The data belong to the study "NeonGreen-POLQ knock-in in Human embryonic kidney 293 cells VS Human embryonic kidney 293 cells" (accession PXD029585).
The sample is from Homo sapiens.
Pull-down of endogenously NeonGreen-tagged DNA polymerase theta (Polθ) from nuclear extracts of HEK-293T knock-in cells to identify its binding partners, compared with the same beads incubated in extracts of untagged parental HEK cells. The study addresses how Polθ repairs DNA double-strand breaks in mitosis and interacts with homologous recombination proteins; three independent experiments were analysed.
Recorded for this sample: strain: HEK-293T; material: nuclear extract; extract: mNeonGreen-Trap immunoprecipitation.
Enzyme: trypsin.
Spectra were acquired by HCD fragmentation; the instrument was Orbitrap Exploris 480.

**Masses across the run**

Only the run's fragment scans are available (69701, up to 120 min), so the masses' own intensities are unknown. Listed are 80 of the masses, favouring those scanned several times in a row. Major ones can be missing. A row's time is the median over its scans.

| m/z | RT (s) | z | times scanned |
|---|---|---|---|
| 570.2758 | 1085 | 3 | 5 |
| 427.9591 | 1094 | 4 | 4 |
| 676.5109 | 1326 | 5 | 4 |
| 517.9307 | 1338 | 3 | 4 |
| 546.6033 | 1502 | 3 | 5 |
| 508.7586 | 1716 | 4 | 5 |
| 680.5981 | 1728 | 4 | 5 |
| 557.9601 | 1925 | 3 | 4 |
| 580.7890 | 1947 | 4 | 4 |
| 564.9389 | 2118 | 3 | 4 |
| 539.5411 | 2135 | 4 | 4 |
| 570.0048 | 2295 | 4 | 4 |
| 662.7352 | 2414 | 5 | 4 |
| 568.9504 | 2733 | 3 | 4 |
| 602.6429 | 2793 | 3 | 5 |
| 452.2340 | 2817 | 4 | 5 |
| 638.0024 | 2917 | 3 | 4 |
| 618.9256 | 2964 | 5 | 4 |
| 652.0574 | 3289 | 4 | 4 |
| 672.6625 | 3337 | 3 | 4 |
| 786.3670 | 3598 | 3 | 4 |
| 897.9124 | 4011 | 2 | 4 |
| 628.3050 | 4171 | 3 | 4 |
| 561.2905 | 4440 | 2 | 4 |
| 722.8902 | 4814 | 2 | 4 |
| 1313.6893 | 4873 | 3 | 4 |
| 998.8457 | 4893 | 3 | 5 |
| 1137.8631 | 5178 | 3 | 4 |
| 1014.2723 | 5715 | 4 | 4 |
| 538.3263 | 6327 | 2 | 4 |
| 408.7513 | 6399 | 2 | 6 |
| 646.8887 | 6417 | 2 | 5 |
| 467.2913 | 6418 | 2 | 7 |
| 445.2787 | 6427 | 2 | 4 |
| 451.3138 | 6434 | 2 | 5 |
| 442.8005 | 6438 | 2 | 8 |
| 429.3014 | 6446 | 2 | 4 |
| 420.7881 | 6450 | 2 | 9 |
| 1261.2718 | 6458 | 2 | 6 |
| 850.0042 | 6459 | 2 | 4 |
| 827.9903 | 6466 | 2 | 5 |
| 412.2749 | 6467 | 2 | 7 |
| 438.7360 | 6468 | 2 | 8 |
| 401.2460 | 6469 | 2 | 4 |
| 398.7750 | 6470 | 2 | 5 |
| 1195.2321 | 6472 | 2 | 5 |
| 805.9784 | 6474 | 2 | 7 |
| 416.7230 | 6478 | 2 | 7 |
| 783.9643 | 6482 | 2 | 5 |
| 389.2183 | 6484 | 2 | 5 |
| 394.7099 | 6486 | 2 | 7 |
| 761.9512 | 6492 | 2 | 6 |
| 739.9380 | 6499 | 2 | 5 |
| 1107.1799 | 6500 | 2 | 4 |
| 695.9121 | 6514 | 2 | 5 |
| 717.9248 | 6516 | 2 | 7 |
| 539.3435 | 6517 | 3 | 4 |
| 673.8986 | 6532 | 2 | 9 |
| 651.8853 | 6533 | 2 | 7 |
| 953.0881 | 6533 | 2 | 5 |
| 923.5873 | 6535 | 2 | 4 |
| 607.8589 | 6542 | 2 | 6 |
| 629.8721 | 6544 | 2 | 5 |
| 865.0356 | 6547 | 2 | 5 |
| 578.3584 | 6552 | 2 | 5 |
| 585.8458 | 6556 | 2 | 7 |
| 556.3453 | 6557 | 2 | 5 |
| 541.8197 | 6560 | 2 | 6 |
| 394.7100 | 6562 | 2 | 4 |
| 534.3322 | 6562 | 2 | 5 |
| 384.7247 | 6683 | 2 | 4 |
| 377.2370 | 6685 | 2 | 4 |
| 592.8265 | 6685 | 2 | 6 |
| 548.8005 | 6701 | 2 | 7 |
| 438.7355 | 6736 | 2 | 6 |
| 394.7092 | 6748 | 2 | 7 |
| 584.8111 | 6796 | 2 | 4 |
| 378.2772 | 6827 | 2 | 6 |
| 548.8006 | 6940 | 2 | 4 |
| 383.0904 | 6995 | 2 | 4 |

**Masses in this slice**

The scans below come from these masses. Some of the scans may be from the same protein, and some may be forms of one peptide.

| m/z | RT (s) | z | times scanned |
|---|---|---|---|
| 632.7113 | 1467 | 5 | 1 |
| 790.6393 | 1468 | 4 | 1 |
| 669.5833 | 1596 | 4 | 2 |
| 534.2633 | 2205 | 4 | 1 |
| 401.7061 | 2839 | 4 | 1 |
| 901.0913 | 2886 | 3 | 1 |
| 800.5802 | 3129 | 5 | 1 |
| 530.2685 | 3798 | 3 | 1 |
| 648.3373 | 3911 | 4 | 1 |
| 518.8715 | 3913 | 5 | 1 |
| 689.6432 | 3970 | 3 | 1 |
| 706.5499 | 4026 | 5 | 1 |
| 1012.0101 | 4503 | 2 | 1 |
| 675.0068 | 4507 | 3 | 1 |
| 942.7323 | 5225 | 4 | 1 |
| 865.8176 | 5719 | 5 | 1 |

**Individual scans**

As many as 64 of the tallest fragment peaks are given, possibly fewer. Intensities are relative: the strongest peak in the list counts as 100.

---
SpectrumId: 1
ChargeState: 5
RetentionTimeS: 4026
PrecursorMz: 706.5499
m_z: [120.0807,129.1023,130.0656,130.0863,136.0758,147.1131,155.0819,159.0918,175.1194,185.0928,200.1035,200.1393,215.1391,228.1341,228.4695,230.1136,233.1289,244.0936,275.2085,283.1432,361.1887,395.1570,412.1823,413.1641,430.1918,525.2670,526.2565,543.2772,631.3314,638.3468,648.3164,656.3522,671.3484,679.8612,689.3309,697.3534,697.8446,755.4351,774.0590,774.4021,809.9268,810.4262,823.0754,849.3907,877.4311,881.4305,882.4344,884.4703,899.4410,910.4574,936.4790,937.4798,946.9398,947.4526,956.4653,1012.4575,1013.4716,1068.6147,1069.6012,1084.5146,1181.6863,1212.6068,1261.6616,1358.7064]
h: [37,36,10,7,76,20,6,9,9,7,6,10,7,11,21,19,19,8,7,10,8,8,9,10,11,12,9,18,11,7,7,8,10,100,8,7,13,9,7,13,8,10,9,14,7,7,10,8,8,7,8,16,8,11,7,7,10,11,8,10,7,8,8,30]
Fragment assignments: 147.1131 [y1] | 275.2085 [y2] | 1261.6616 [y11] | 631.3314 [y11++] | 1358.7064 [y12] | 679.8612 [y12++] | 809.9268 [y14++] | 910.4574 [y16++] | 774.0590 [y20+++] | 823.0754 [y21+++] | 877.4311 [y22+++] | 200.1035 [b2] | 430.1918 [b4] | 543.2772 [b5] | 656.3522 [b6] | 899.4410 [b8] | 129.1023 [y1-H2O] | 130.0863 [y1-NH3] | 671.3484 [y12-NH3++] | 283.1432 [b3-H2O] | 412.1823 [b4-H2O] | 413.1641 [b4-NH3] | 525.2670 [b5-H2O] | 526.2565 [b5-NH3] | 638.3468 [b6-H2O] | 881.4305 [b8-H2O] | 882.4344 [b8-NH3] | 946.9398 [b16-H2O++] | 947.4526 [b16-NH3++] | 185.0928 [internal PS] | 200.1393 [internal AK] | 228.1341 [internal LN] | 244.0936 [internal NE] | 120.0807 [imm(F)] | 136.0758 [imm(Y)] | 810.4262 [y14++ isotope]
Top hit: QATEILNEYFYSHLSNPYPSEEAKEELAKK
Probability correct: 90%

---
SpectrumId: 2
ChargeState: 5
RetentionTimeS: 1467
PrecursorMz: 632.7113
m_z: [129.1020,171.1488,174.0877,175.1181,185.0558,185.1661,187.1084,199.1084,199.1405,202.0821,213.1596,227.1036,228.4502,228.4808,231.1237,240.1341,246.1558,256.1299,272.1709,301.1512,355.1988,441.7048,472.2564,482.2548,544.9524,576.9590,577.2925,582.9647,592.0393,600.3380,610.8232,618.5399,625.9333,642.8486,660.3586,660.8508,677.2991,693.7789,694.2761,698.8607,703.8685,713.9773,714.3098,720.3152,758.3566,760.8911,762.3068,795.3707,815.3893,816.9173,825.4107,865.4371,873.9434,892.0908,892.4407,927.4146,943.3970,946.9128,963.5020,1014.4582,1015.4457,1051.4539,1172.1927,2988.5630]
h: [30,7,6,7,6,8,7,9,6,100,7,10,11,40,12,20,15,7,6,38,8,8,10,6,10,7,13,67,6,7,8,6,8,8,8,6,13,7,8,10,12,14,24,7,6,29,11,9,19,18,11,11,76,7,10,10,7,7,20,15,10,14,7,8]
Fragment assignments: 175.1181 [y1] | 246.1558 [y2] | 472.2564 [y4] | 963.5020 [y8] | 482.2548 [y8++] | 610.8232 [y10++] | 660.3586 [y11++] | 703.8685 [y12++] | 760.8911 [y13++] | 825.4107 [y14++] | 873.9434 [y15++] | 582.9647 [y15+++] | 202.0821 [b2] | 301.1512 [b3] | 865.4371 [y15-NH3++] | 185.0558 [b2-NH3] | 174.0877 [a2] | 187.1084 [internal VS] | 199.1084 [internal PT] | 227.1036 [internal PE] | 355.1988 [internal EKP]
Top hit: SNVVSPTKNEDNGAPENSVEKPHEKPEAR
Probability correct: 90%

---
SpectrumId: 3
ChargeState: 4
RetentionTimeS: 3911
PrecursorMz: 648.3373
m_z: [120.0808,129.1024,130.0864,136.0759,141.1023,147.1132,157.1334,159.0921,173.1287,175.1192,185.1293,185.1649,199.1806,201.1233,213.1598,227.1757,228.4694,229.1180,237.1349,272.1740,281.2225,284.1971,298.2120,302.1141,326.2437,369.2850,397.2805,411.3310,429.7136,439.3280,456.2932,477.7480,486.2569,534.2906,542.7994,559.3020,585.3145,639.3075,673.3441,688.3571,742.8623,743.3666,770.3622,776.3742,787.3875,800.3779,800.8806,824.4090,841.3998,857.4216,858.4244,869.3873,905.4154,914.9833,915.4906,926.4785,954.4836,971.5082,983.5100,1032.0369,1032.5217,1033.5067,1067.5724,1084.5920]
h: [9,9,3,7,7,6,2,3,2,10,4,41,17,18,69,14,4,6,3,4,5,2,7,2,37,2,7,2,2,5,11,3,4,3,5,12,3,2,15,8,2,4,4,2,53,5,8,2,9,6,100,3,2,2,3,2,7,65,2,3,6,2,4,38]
Fragment assignments: 175.1192 [y1] | 639.3075 [y5] | 776.3742 [y6] | 905.4154 [y7] | 1033.5067 [y8] | 926.4785 [y15++] | 983.5100 [y16++] | 1032.0369 [y17++] | 688.3571 [y17+++] | 477.7480 [b8++] | 272.1740 [a2] | 120.0808 [imm(F)] | 136.0759 [imm(Y)] | 159.0921 [imm(W)]
Top hit: LWDIPNSKEILTFKEHSDYVR
Probability correct: 90%
Apparently also in the isolation window: LVILANNCPALR (2+), giving 213.1598 [b2] | 326.2437 [b3] | 439.3280 [b4] | 456.2932 [y4] | 559.3020 [y5] | 673.3441 [y6] | 787.3875 [y7] | 858.4244 [y8] | 971.5082 [y9] | 1084.5920 [y10]

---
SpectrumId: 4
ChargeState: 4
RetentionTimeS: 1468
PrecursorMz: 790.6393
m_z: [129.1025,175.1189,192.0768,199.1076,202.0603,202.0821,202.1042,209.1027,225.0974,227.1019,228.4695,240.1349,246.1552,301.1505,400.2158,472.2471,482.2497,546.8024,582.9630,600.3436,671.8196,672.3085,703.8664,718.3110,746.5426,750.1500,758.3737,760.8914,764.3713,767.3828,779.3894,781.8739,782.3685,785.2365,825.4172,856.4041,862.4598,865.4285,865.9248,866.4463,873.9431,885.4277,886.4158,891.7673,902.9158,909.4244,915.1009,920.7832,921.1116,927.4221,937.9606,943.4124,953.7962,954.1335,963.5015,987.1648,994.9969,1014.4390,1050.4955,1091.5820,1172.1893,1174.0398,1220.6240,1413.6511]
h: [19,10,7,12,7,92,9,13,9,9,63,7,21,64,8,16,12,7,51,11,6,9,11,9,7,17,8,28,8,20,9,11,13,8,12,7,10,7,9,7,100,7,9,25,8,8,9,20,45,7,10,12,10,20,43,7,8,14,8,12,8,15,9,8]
The same neutral mass as scan 2, at another charge and at about the same time. Recurring here: scan 2's y4, y8, y8++, y12++, y13++, y14++, y15++ and y15+++.
Fragment assignments: 175.1189 [y1] | 246.1552 [y2] | 472.2471 [y4] | 600.3436 [y5] | 866.4463 [y7] | 963.5015 [y8] | 482.2497 [y8++] | 1091.5820 [y9] | 1220.6240 [y10] | 703.8664 [y12++] | 760.8914 [y13++] | 825.4172 [y14++] | 873.9431 [y15++] | 582.9630 [y15+++] | 937.9606 [y17++] | 994.9969 [y18++] | 1174.0398 [y21++] | 891.7673 [y24+++] | 920.7832 [y25+++] | 953.7962 [y26+++] | 202.0821 [b2] | 301.1505 [b3] | 400.2158 [b4] | 671.8196 [b13++] | 1413.6511 [b14] | 865.4285 [y15-NH3++] | 199.1076 [internal PT] | 227.1019 [internal PE] | 865.9248 [y15-NH3++ isotope] | 921.1116 [y25+++ isotope] | 954.1335 [y26+++ isotope]
Top hit: SNVVSPTKNEDNGAPENSVEKPHEKPEAR
Probability correct: 99%

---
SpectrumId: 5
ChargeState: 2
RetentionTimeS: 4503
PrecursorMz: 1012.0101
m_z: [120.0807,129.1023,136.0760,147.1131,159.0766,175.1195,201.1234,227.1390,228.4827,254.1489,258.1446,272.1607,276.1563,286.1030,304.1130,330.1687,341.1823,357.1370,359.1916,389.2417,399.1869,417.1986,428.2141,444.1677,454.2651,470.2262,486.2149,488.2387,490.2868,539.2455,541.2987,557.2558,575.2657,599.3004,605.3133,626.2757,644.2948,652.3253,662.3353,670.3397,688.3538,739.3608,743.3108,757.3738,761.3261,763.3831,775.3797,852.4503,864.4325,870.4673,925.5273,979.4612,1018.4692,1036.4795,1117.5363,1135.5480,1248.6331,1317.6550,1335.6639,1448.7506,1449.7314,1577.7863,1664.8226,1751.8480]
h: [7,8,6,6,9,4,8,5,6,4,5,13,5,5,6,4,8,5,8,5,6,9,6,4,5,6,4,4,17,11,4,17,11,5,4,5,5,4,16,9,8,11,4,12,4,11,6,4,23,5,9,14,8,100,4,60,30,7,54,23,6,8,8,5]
Fragment assignments: 147.1131 [y1] | 276.1563 [y2] | 389.2417 [y3] | 490.2868 [y4] | 605.3133 [y5] | 662.3353 [y6] | 763.3831 [y7] | 864.4325 [y8] | 979.4612 [y9] | 1036.4795 [y10] | 1135.5480 [y11] | 1248.6331 [y12] | 1335.6639 [y13] | 1448.7506 [y14] | 1577.7863 [y15] | 1664.8226 [y16] | 1751.8480 [y17] | 159.0766 [b2] | 272.1607 [b3] | 359.1916 [b4] | 575.2657 [b6] | 688.3538 [b7] | 775.3797 [b8] | 129.1023 [y1-H2O] | 258.1446 [y2-H2O] | 1018.4692 [y10-H2O] | 1117.5363 [y11-H2O] | 1317.6550 [y13-H2O] | 254.1489 [b3-H2O] | 341.1823 [b4-H2O] | 428.2141 [b5-H2O] | 557.2558 [b6-H2O] | 670.3397 [b7-H2O] | 757.3738 [b8-H2O] | 201.1234 [internal LS] | 286.1030 [internal SSE-H2O] | 304.1130 [internal SSE] | 330.1687 [internal SEL] | 417.1986 [internal LSSE]
Top hit: SALSSELSLVGDTTGDTLEK
Probability correct: 99%

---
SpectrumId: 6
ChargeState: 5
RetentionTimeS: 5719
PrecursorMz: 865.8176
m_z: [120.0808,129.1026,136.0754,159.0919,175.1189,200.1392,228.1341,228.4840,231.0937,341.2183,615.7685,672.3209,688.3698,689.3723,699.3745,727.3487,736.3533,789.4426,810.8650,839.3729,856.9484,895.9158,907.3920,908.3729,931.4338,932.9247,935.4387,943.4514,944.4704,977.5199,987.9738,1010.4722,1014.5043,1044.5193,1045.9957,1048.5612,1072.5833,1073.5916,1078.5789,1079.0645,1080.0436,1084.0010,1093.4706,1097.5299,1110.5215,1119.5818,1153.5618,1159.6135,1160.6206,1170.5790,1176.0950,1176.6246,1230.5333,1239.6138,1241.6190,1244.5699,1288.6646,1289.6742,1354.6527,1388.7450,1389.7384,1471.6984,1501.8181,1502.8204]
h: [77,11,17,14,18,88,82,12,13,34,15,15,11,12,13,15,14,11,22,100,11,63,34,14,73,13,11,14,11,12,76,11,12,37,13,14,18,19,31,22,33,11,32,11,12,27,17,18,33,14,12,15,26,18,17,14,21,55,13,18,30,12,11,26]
Fragment assignments: 175.1189 [y1] | 907.3920 [y7] | 1093.4706 [y8] | 1230.5333 [y9] | 615.7685 [y9++] | 810.8650 [y13++] | 839.3729 [y14++] | 895.9158 [y15++] | 931.4338 [y16++] | 987.9738 [y17++] | 1044.5193 [y18++] | 1080.0436 [y19++] | 1153.5618 [y20++] | 228.1341 [b2] | 699.3745 [b6] | 1170.5790 [b11] | 1241.6190 [b12] | 1471.6984 [b14] | 736.3533 [b14++] | 1010.4722 [b19++] | 1084.0010 [b20++] | 727.3487 [b14-H2O++] | 1110.5215 [b21-H2O++] | 200.1392 [a2] | 120.0808 [imm(F)] | 136.0754 [imm(Y)] | 159.0919 [imm(W)]
Top hit: NLSDIRGPSTEATEFTEGNFAILALGGGYLHWGHFEMMR
Probability correct: 90%

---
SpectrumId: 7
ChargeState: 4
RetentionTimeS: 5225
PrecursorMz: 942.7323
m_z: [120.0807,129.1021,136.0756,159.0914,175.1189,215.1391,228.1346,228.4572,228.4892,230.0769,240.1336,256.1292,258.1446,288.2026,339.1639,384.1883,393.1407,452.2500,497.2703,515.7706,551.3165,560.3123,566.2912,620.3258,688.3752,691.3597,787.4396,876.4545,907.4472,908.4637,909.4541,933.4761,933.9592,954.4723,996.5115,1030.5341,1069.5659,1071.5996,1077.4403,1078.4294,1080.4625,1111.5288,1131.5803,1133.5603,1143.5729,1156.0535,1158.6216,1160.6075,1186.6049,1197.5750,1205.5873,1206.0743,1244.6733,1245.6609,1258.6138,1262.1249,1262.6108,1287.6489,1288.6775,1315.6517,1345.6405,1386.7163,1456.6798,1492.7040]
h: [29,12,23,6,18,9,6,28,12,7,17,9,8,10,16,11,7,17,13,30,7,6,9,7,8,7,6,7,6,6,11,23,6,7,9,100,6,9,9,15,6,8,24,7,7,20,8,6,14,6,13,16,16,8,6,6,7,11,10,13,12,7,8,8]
Fragment assignments: 175.1189 [y1] | 288.2026 [y2] | 876.4545 [y7] | 933.4761 [y8] | 1030.5341 [y9] | 515.7706 [y9++] | 1131.5803 [y10] | 566.2912 [y10++] | 1244.6733 [y11] | 258.1446 [b3] | 1456.6798 [b14] | 1156.0535 [b22++] | 1205.5873 [b23++] | 1262.1249 [b24++] | 240.1336 [b3-H2O] | 1111.5288 [b21-H2O++] | 215.1391 [internal LT] | 230.0769 [internal ND] | 256.1292 [internal TPG] | 120.0807 [imm(F)]
Top hit: GSLFEDSDLLHAGNPKENDVTAVLLTPGSQELMIR isolated at M+1
Probability correct: 90%

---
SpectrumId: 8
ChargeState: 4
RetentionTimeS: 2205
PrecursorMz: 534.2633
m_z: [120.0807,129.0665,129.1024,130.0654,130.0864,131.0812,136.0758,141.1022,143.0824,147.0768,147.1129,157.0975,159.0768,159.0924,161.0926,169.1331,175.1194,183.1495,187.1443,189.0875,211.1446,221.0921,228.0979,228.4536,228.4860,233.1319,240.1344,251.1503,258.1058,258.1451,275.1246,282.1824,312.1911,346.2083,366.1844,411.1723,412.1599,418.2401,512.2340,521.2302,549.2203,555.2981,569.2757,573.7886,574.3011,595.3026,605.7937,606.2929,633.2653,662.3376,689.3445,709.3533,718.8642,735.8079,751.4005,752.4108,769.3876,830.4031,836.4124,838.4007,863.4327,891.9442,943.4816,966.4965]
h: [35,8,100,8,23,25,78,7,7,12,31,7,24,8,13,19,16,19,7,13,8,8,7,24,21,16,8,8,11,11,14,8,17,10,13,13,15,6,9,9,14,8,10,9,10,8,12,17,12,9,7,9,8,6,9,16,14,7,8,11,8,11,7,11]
Fragment assignments: 175.1194 [y1] | 709.3533 [y5] | 838.4007 [y6] | 966.4965 [y7] | 718.8642 [y11++] | 769.3876 [y12++] | 863.4327 [y14++] | 891.9442 [y15++] | 189.0875 [b2] | 161.0926 [a2] | 136.0758 [imm(Y)]
Top hit: STYGSTTNDKLKEEELYR
Probability correct: 99%

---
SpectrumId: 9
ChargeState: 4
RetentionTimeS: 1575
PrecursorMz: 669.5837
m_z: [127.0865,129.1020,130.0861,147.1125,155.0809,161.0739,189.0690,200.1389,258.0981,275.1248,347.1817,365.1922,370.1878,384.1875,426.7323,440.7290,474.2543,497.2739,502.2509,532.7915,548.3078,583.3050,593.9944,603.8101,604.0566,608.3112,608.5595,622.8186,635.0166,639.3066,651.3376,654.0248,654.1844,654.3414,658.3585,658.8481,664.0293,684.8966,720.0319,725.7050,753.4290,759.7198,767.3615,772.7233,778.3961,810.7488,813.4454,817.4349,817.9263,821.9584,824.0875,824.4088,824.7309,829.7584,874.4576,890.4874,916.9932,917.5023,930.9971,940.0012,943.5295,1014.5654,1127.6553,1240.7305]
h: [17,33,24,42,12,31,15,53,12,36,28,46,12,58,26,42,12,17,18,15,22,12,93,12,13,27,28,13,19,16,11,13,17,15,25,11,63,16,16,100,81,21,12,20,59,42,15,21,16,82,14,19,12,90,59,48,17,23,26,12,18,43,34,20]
Fragment assignments: none
Top hit: unidentified
Several fragments fit a peptide of similar m/z: NIHHHQILAINRGENLK (3+), giving 147.1125 [y1] | 365.1922 [b3] | 502.2509 [b4] | 639.3066 [b5] | 943.5295 [y8] | 1014.5654 [y9] | 1127.6553 [y10] | 1240.7305 [y11]

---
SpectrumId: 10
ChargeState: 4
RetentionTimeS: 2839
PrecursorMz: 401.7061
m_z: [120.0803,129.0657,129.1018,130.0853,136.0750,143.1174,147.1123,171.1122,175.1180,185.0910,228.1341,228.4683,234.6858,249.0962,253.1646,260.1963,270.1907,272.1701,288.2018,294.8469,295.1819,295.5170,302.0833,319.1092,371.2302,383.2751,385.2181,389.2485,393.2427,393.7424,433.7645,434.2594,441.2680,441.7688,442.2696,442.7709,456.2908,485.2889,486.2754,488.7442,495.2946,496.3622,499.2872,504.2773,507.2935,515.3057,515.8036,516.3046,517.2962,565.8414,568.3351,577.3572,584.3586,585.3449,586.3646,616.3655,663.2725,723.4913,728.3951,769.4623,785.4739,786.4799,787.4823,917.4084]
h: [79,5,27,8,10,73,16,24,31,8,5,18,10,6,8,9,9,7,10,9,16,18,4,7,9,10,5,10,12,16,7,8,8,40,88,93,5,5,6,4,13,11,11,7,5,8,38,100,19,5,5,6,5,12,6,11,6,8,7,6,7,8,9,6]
Fragment assignments: none
Top hit: unknown

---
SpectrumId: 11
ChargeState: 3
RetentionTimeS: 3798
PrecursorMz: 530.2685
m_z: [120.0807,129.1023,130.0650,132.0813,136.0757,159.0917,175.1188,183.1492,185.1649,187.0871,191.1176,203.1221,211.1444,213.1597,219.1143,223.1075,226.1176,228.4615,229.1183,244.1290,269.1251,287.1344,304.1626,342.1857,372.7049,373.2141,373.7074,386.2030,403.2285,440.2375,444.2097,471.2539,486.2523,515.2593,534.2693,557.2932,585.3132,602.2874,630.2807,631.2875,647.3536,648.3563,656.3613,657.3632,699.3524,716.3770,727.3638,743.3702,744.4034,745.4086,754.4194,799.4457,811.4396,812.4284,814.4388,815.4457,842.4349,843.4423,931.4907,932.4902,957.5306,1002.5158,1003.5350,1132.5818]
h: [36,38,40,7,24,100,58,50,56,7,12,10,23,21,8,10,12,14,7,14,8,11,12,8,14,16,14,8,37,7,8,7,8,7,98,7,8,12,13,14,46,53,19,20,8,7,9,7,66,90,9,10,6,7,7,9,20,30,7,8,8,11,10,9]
Fragment assignments: 175.1188 [y1] | 440.2375 [y3] | 799.4457 [y6] | 957.5306 [y8] | 219.1143 [b2] | 191.1176 [a2] | 120.0807 [imm(F)] | 136.0757 [imm(Y)]
Top hit: AFSYYSAFVLHQR
Probability correct: 90%

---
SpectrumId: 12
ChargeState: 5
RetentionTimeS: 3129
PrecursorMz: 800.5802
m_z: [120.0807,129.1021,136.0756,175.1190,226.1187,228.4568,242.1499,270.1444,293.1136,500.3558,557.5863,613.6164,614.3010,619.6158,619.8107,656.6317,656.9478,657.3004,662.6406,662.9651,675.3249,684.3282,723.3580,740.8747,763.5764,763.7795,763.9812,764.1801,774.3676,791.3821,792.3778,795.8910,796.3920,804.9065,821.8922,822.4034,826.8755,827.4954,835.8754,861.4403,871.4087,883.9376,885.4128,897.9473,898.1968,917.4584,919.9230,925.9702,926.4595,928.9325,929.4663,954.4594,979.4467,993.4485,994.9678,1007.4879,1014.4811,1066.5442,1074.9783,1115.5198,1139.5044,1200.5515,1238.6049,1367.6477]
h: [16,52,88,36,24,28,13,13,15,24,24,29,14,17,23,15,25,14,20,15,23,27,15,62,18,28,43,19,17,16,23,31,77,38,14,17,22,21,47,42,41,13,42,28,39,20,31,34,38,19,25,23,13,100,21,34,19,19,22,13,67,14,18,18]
Fragment assignments: 175.1190 [y1] | 500.3558 [y4] | 1066.5442 [y9] | 1238.6049 [y11] | 619.8107 [y11++] | 1367.6477 [y12] | 684.3282 [y12++] | 740.8747 [y13++] | 804.9065 [y14++] | 861.4403 [y15++] | 925.9702 [y16++] | 1007.4879 [y17++] | 1115.5198 [y19++] | 1139.5044 [b10] | 835.8754 [b16++] | 557.5863 [b16+++] | 885.4128 [b17++] | 928.9325 [b18++] | 619.6158 [b18+++] | 993.4485 [b19++] | 662.6406 [b19+++] | 1074.9783 [b20++] | 675.3249 [y12-H2O++] | 795.8910 [y14-H2O++] | 796.3920 [y14-NH3++] | 917.4584 [y16-NH3++] | 826.8755 [b16-H2O++] | 919.9230 [b18-H2O++] | 242.1499 [internal LQ] | 293.1136 [internal EY] | 136.0756 [imm(Y)]
Top hit: SRLQEEGHSDRGSSGSVSEYEIQIEGDHEQGDLLVR
Probability correct: 90%

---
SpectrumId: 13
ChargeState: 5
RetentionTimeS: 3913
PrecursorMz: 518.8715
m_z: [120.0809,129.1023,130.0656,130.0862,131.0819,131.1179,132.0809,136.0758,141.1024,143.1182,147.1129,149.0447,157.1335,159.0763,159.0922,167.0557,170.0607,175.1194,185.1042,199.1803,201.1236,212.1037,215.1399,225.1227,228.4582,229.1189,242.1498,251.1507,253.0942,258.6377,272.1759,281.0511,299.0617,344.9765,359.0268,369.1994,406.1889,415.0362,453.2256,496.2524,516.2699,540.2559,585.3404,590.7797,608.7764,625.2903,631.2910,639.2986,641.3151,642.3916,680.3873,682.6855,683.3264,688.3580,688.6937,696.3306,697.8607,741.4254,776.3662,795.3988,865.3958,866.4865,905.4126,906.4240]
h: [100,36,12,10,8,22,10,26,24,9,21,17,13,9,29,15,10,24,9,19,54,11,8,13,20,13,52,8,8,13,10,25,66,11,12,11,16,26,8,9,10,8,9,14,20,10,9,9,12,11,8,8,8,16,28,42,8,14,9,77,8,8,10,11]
The same neutral mass as scan 3, in a different charge state and at about the same time. The peaks in common include that scan's y1, y5, y6, y7 and y17+++.
Fragment assignments: 175.1194 [y1] | 639.2986 [y5] | 776.3662 [y6] | 905.4126 [y7] | 641.3151 [y10++] | 697.8607 [y11++] | 688.3580 [y17+++] | 496.2524 [y20^5] | 272.1759 [a2] | 120.0809 [imm(F)] | 136.0758 [imm(Y)] | 159.0922 [imm(W)] | 688.6937 [y17+++ isotope] | 906.4240 [y7 isotope]
Top hit: LWDIPNSKEILTFKEHSDYVR
Probability correct: 90%

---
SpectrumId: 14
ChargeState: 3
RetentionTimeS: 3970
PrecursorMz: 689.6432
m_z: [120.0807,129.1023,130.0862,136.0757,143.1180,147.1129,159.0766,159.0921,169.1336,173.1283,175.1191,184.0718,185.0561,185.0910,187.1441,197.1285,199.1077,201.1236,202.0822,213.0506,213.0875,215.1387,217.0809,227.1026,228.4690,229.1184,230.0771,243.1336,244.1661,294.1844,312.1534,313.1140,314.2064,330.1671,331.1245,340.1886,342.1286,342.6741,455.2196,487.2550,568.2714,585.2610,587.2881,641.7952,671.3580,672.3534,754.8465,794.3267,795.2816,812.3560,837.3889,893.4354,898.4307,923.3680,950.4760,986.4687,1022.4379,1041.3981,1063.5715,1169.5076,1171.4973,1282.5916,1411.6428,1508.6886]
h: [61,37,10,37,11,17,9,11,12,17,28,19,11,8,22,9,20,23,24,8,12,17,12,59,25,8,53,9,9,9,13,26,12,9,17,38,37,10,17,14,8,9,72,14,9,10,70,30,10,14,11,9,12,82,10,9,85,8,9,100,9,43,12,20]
Fragment assignments: 147.1129 [y1] | 1282.5916 [y11] | 641.7952 [y11++] | 1411.6428 [y12] | 1508.6886 [y13] | 754.8465 [y13++] | 812.3560 [y14++] | 230.0771 [b2] | 331.1245 [b3] | 129.1023 [y1-H2O] | 130.0862 [y1-NH3] | 213.0506 [b2-NH3] | 313.1140 [b3-H2O] | 202.0822 [a2] | 312.1534 [internal DTL-H2O] | 330.1671 [internal DTL] | 342.1286 [internal DPE] | 120.0807 [imm(F)]
Top hit: NDTLDPEPFVDCKECGR(cit)K
Probability correct: 35%

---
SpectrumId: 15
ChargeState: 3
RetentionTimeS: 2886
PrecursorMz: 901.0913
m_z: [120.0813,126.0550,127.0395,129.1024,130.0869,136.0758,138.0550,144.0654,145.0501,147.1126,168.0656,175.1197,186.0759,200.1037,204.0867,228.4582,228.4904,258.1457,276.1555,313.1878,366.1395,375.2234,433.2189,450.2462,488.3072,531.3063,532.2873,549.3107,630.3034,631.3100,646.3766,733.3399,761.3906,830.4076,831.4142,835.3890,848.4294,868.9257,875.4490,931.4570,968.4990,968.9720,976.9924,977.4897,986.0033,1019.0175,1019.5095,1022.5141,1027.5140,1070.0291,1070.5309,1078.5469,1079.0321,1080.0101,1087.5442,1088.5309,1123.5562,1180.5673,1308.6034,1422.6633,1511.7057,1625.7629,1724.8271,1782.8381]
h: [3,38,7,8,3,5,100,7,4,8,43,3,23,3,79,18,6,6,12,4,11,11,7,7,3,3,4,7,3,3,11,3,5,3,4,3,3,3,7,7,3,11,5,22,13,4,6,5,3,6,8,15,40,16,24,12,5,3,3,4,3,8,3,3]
Fragment assignments: 147.1126 [y1] | 276.1555 [y2] | 375.2234 [y3] | 488.3072 [y4] | 646.3766 [y6] | 761.3906 [y7] | 875.4490 [y8] | 1022.5141 [y9] | 1123.5562 [y10] | 1422.6633 [y13] | 200.1037 [b2] | 313.1878 [b3] | 450.2462 [b4] | 549.3107 [b5] | 848.4294 [b8] | 129.1024 [y1-H2O] | 130.0869 [y1-NH3] | 258.1457 [y2-H2O] | 433.2189 [b4-NH3] | 531.3063 [b5-H2O] | 532.2873 [b5-NH3] | 831.4142 [b8-NH3] | 931.4570 [b9-H2O] | 1078.5469 [b10-H2O] | 1308.6034 [b12-NH3] | 733.3399 [b14-H2O++] | 138.0550 [ox HexNAc fragment] | 144.0654 [ox HexNAc fragment] | 168.0656 [ox HexNAc-2H2O] | 186.0759 [ox HexNAc-H2O] | 204.0867 [ox HexNAc] | 366.1395 [ox HexHexNAc] | 986.0033 [Y0++] | 1087.5442 [Y1++] | 120.0813 [imm(F)]
Top hit: QAIHVGN(HexNAc2Hex2)QTFNDGTIVEK
Probability correct: 90%

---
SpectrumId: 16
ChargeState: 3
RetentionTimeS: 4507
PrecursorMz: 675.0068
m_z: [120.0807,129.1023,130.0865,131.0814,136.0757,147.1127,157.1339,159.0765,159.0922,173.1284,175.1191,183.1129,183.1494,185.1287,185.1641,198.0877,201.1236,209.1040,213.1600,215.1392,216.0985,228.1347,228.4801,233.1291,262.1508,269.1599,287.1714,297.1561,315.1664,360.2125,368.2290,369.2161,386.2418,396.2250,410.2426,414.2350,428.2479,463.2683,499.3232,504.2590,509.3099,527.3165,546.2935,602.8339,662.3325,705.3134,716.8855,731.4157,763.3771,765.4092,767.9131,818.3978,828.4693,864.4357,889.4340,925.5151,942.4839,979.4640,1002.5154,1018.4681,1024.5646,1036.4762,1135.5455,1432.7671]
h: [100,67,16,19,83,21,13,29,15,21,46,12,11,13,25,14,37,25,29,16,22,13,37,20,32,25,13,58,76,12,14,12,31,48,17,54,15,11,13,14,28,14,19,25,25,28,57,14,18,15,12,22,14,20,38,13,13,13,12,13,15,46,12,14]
Same neutral mass as scan 5, in a different charge state and at about the same time. Recurring here: scan 5's b2, y1, y6, y7, y8, y9, y10 and y11.
Fragment assignments: 147.1127 [y1] | 662.3325 [y6] | 763.3771 [y7] | 864.4357 [y8] | 979.4640 [y9] | 1036.4762 [y10] | 1135.5455 [y11] | 159.0765 [b2] | 129.1023 [y1-H2O] | 130.0865 [y1-NH3] | 1018.4681 [y10-H2O] | 131.0814 [a2]
Top hit: SALSSELSLVGDTTGDTLEK
Probability correct: 90%

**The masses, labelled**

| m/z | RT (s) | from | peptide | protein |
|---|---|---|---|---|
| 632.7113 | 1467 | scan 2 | SNVVSPTKNEDNGAPENSVEKPHEKPEAR | LARP4 |
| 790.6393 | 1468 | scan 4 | SNVVSPTKNEDNGAPENSVEKPHEKPEAR | LARP4 |
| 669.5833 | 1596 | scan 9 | unassigned | - |
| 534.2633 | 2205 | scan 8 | STYGSTTNDKLKEEELYR | FAM161A |
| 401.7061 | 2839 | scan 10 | unassigned | - |
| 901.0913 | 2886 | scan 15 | QAIHVGN(HexNAc2Hex2)QTFNDGTIVEK | CPVL |
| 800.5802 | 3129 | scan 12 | SRLQEEGHSDRGSSGSVSEYEIQIEGDHEQGDLLVR | ZBTB34 |
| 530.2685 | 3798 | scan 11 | AFSYYSAFVLHQR | ZNF892 |
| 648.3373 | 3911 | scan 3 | LWDIPNSKEILTFKEHSDYVR | UTP15 |
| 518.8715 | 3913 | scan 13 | LWDIPNSKEILTFKEHSDYVR | UTP15 |
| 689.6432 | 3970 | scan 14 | NDTLDPEPFVDCKECGR(cit)K (only a guess) | CREBBP, if the peptide is right |
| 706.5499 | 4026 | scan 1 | QATEILNEYFYSHLSNPYPSEEAKEELAKK | PBX1 (or a close relative) |
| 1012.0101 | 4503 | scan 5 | SALSSELSLVGDTTGDTLEK | CREBBP |
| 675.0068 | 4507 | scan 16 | SALSSELSLVGDTTGDTLEK | CREBBP |
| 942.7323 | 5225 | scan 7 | GSLFEDSDLLHAGNPKENDVTAVLLTPGSQELMIR isolated at M+1 | ZNF892 |
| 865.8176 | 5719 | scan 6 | NLSDIRGPSTEATEFTEGNFAILALGGGYLHWGHFEMMR | MRPL16 |

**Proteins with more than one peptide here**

- Scans 7 and 11: 2 peptides of Zinc finger protein 892 (ZNF892, A0A087WUV0). These scans cover residues 7-41 and 229-241 of its 522 residues.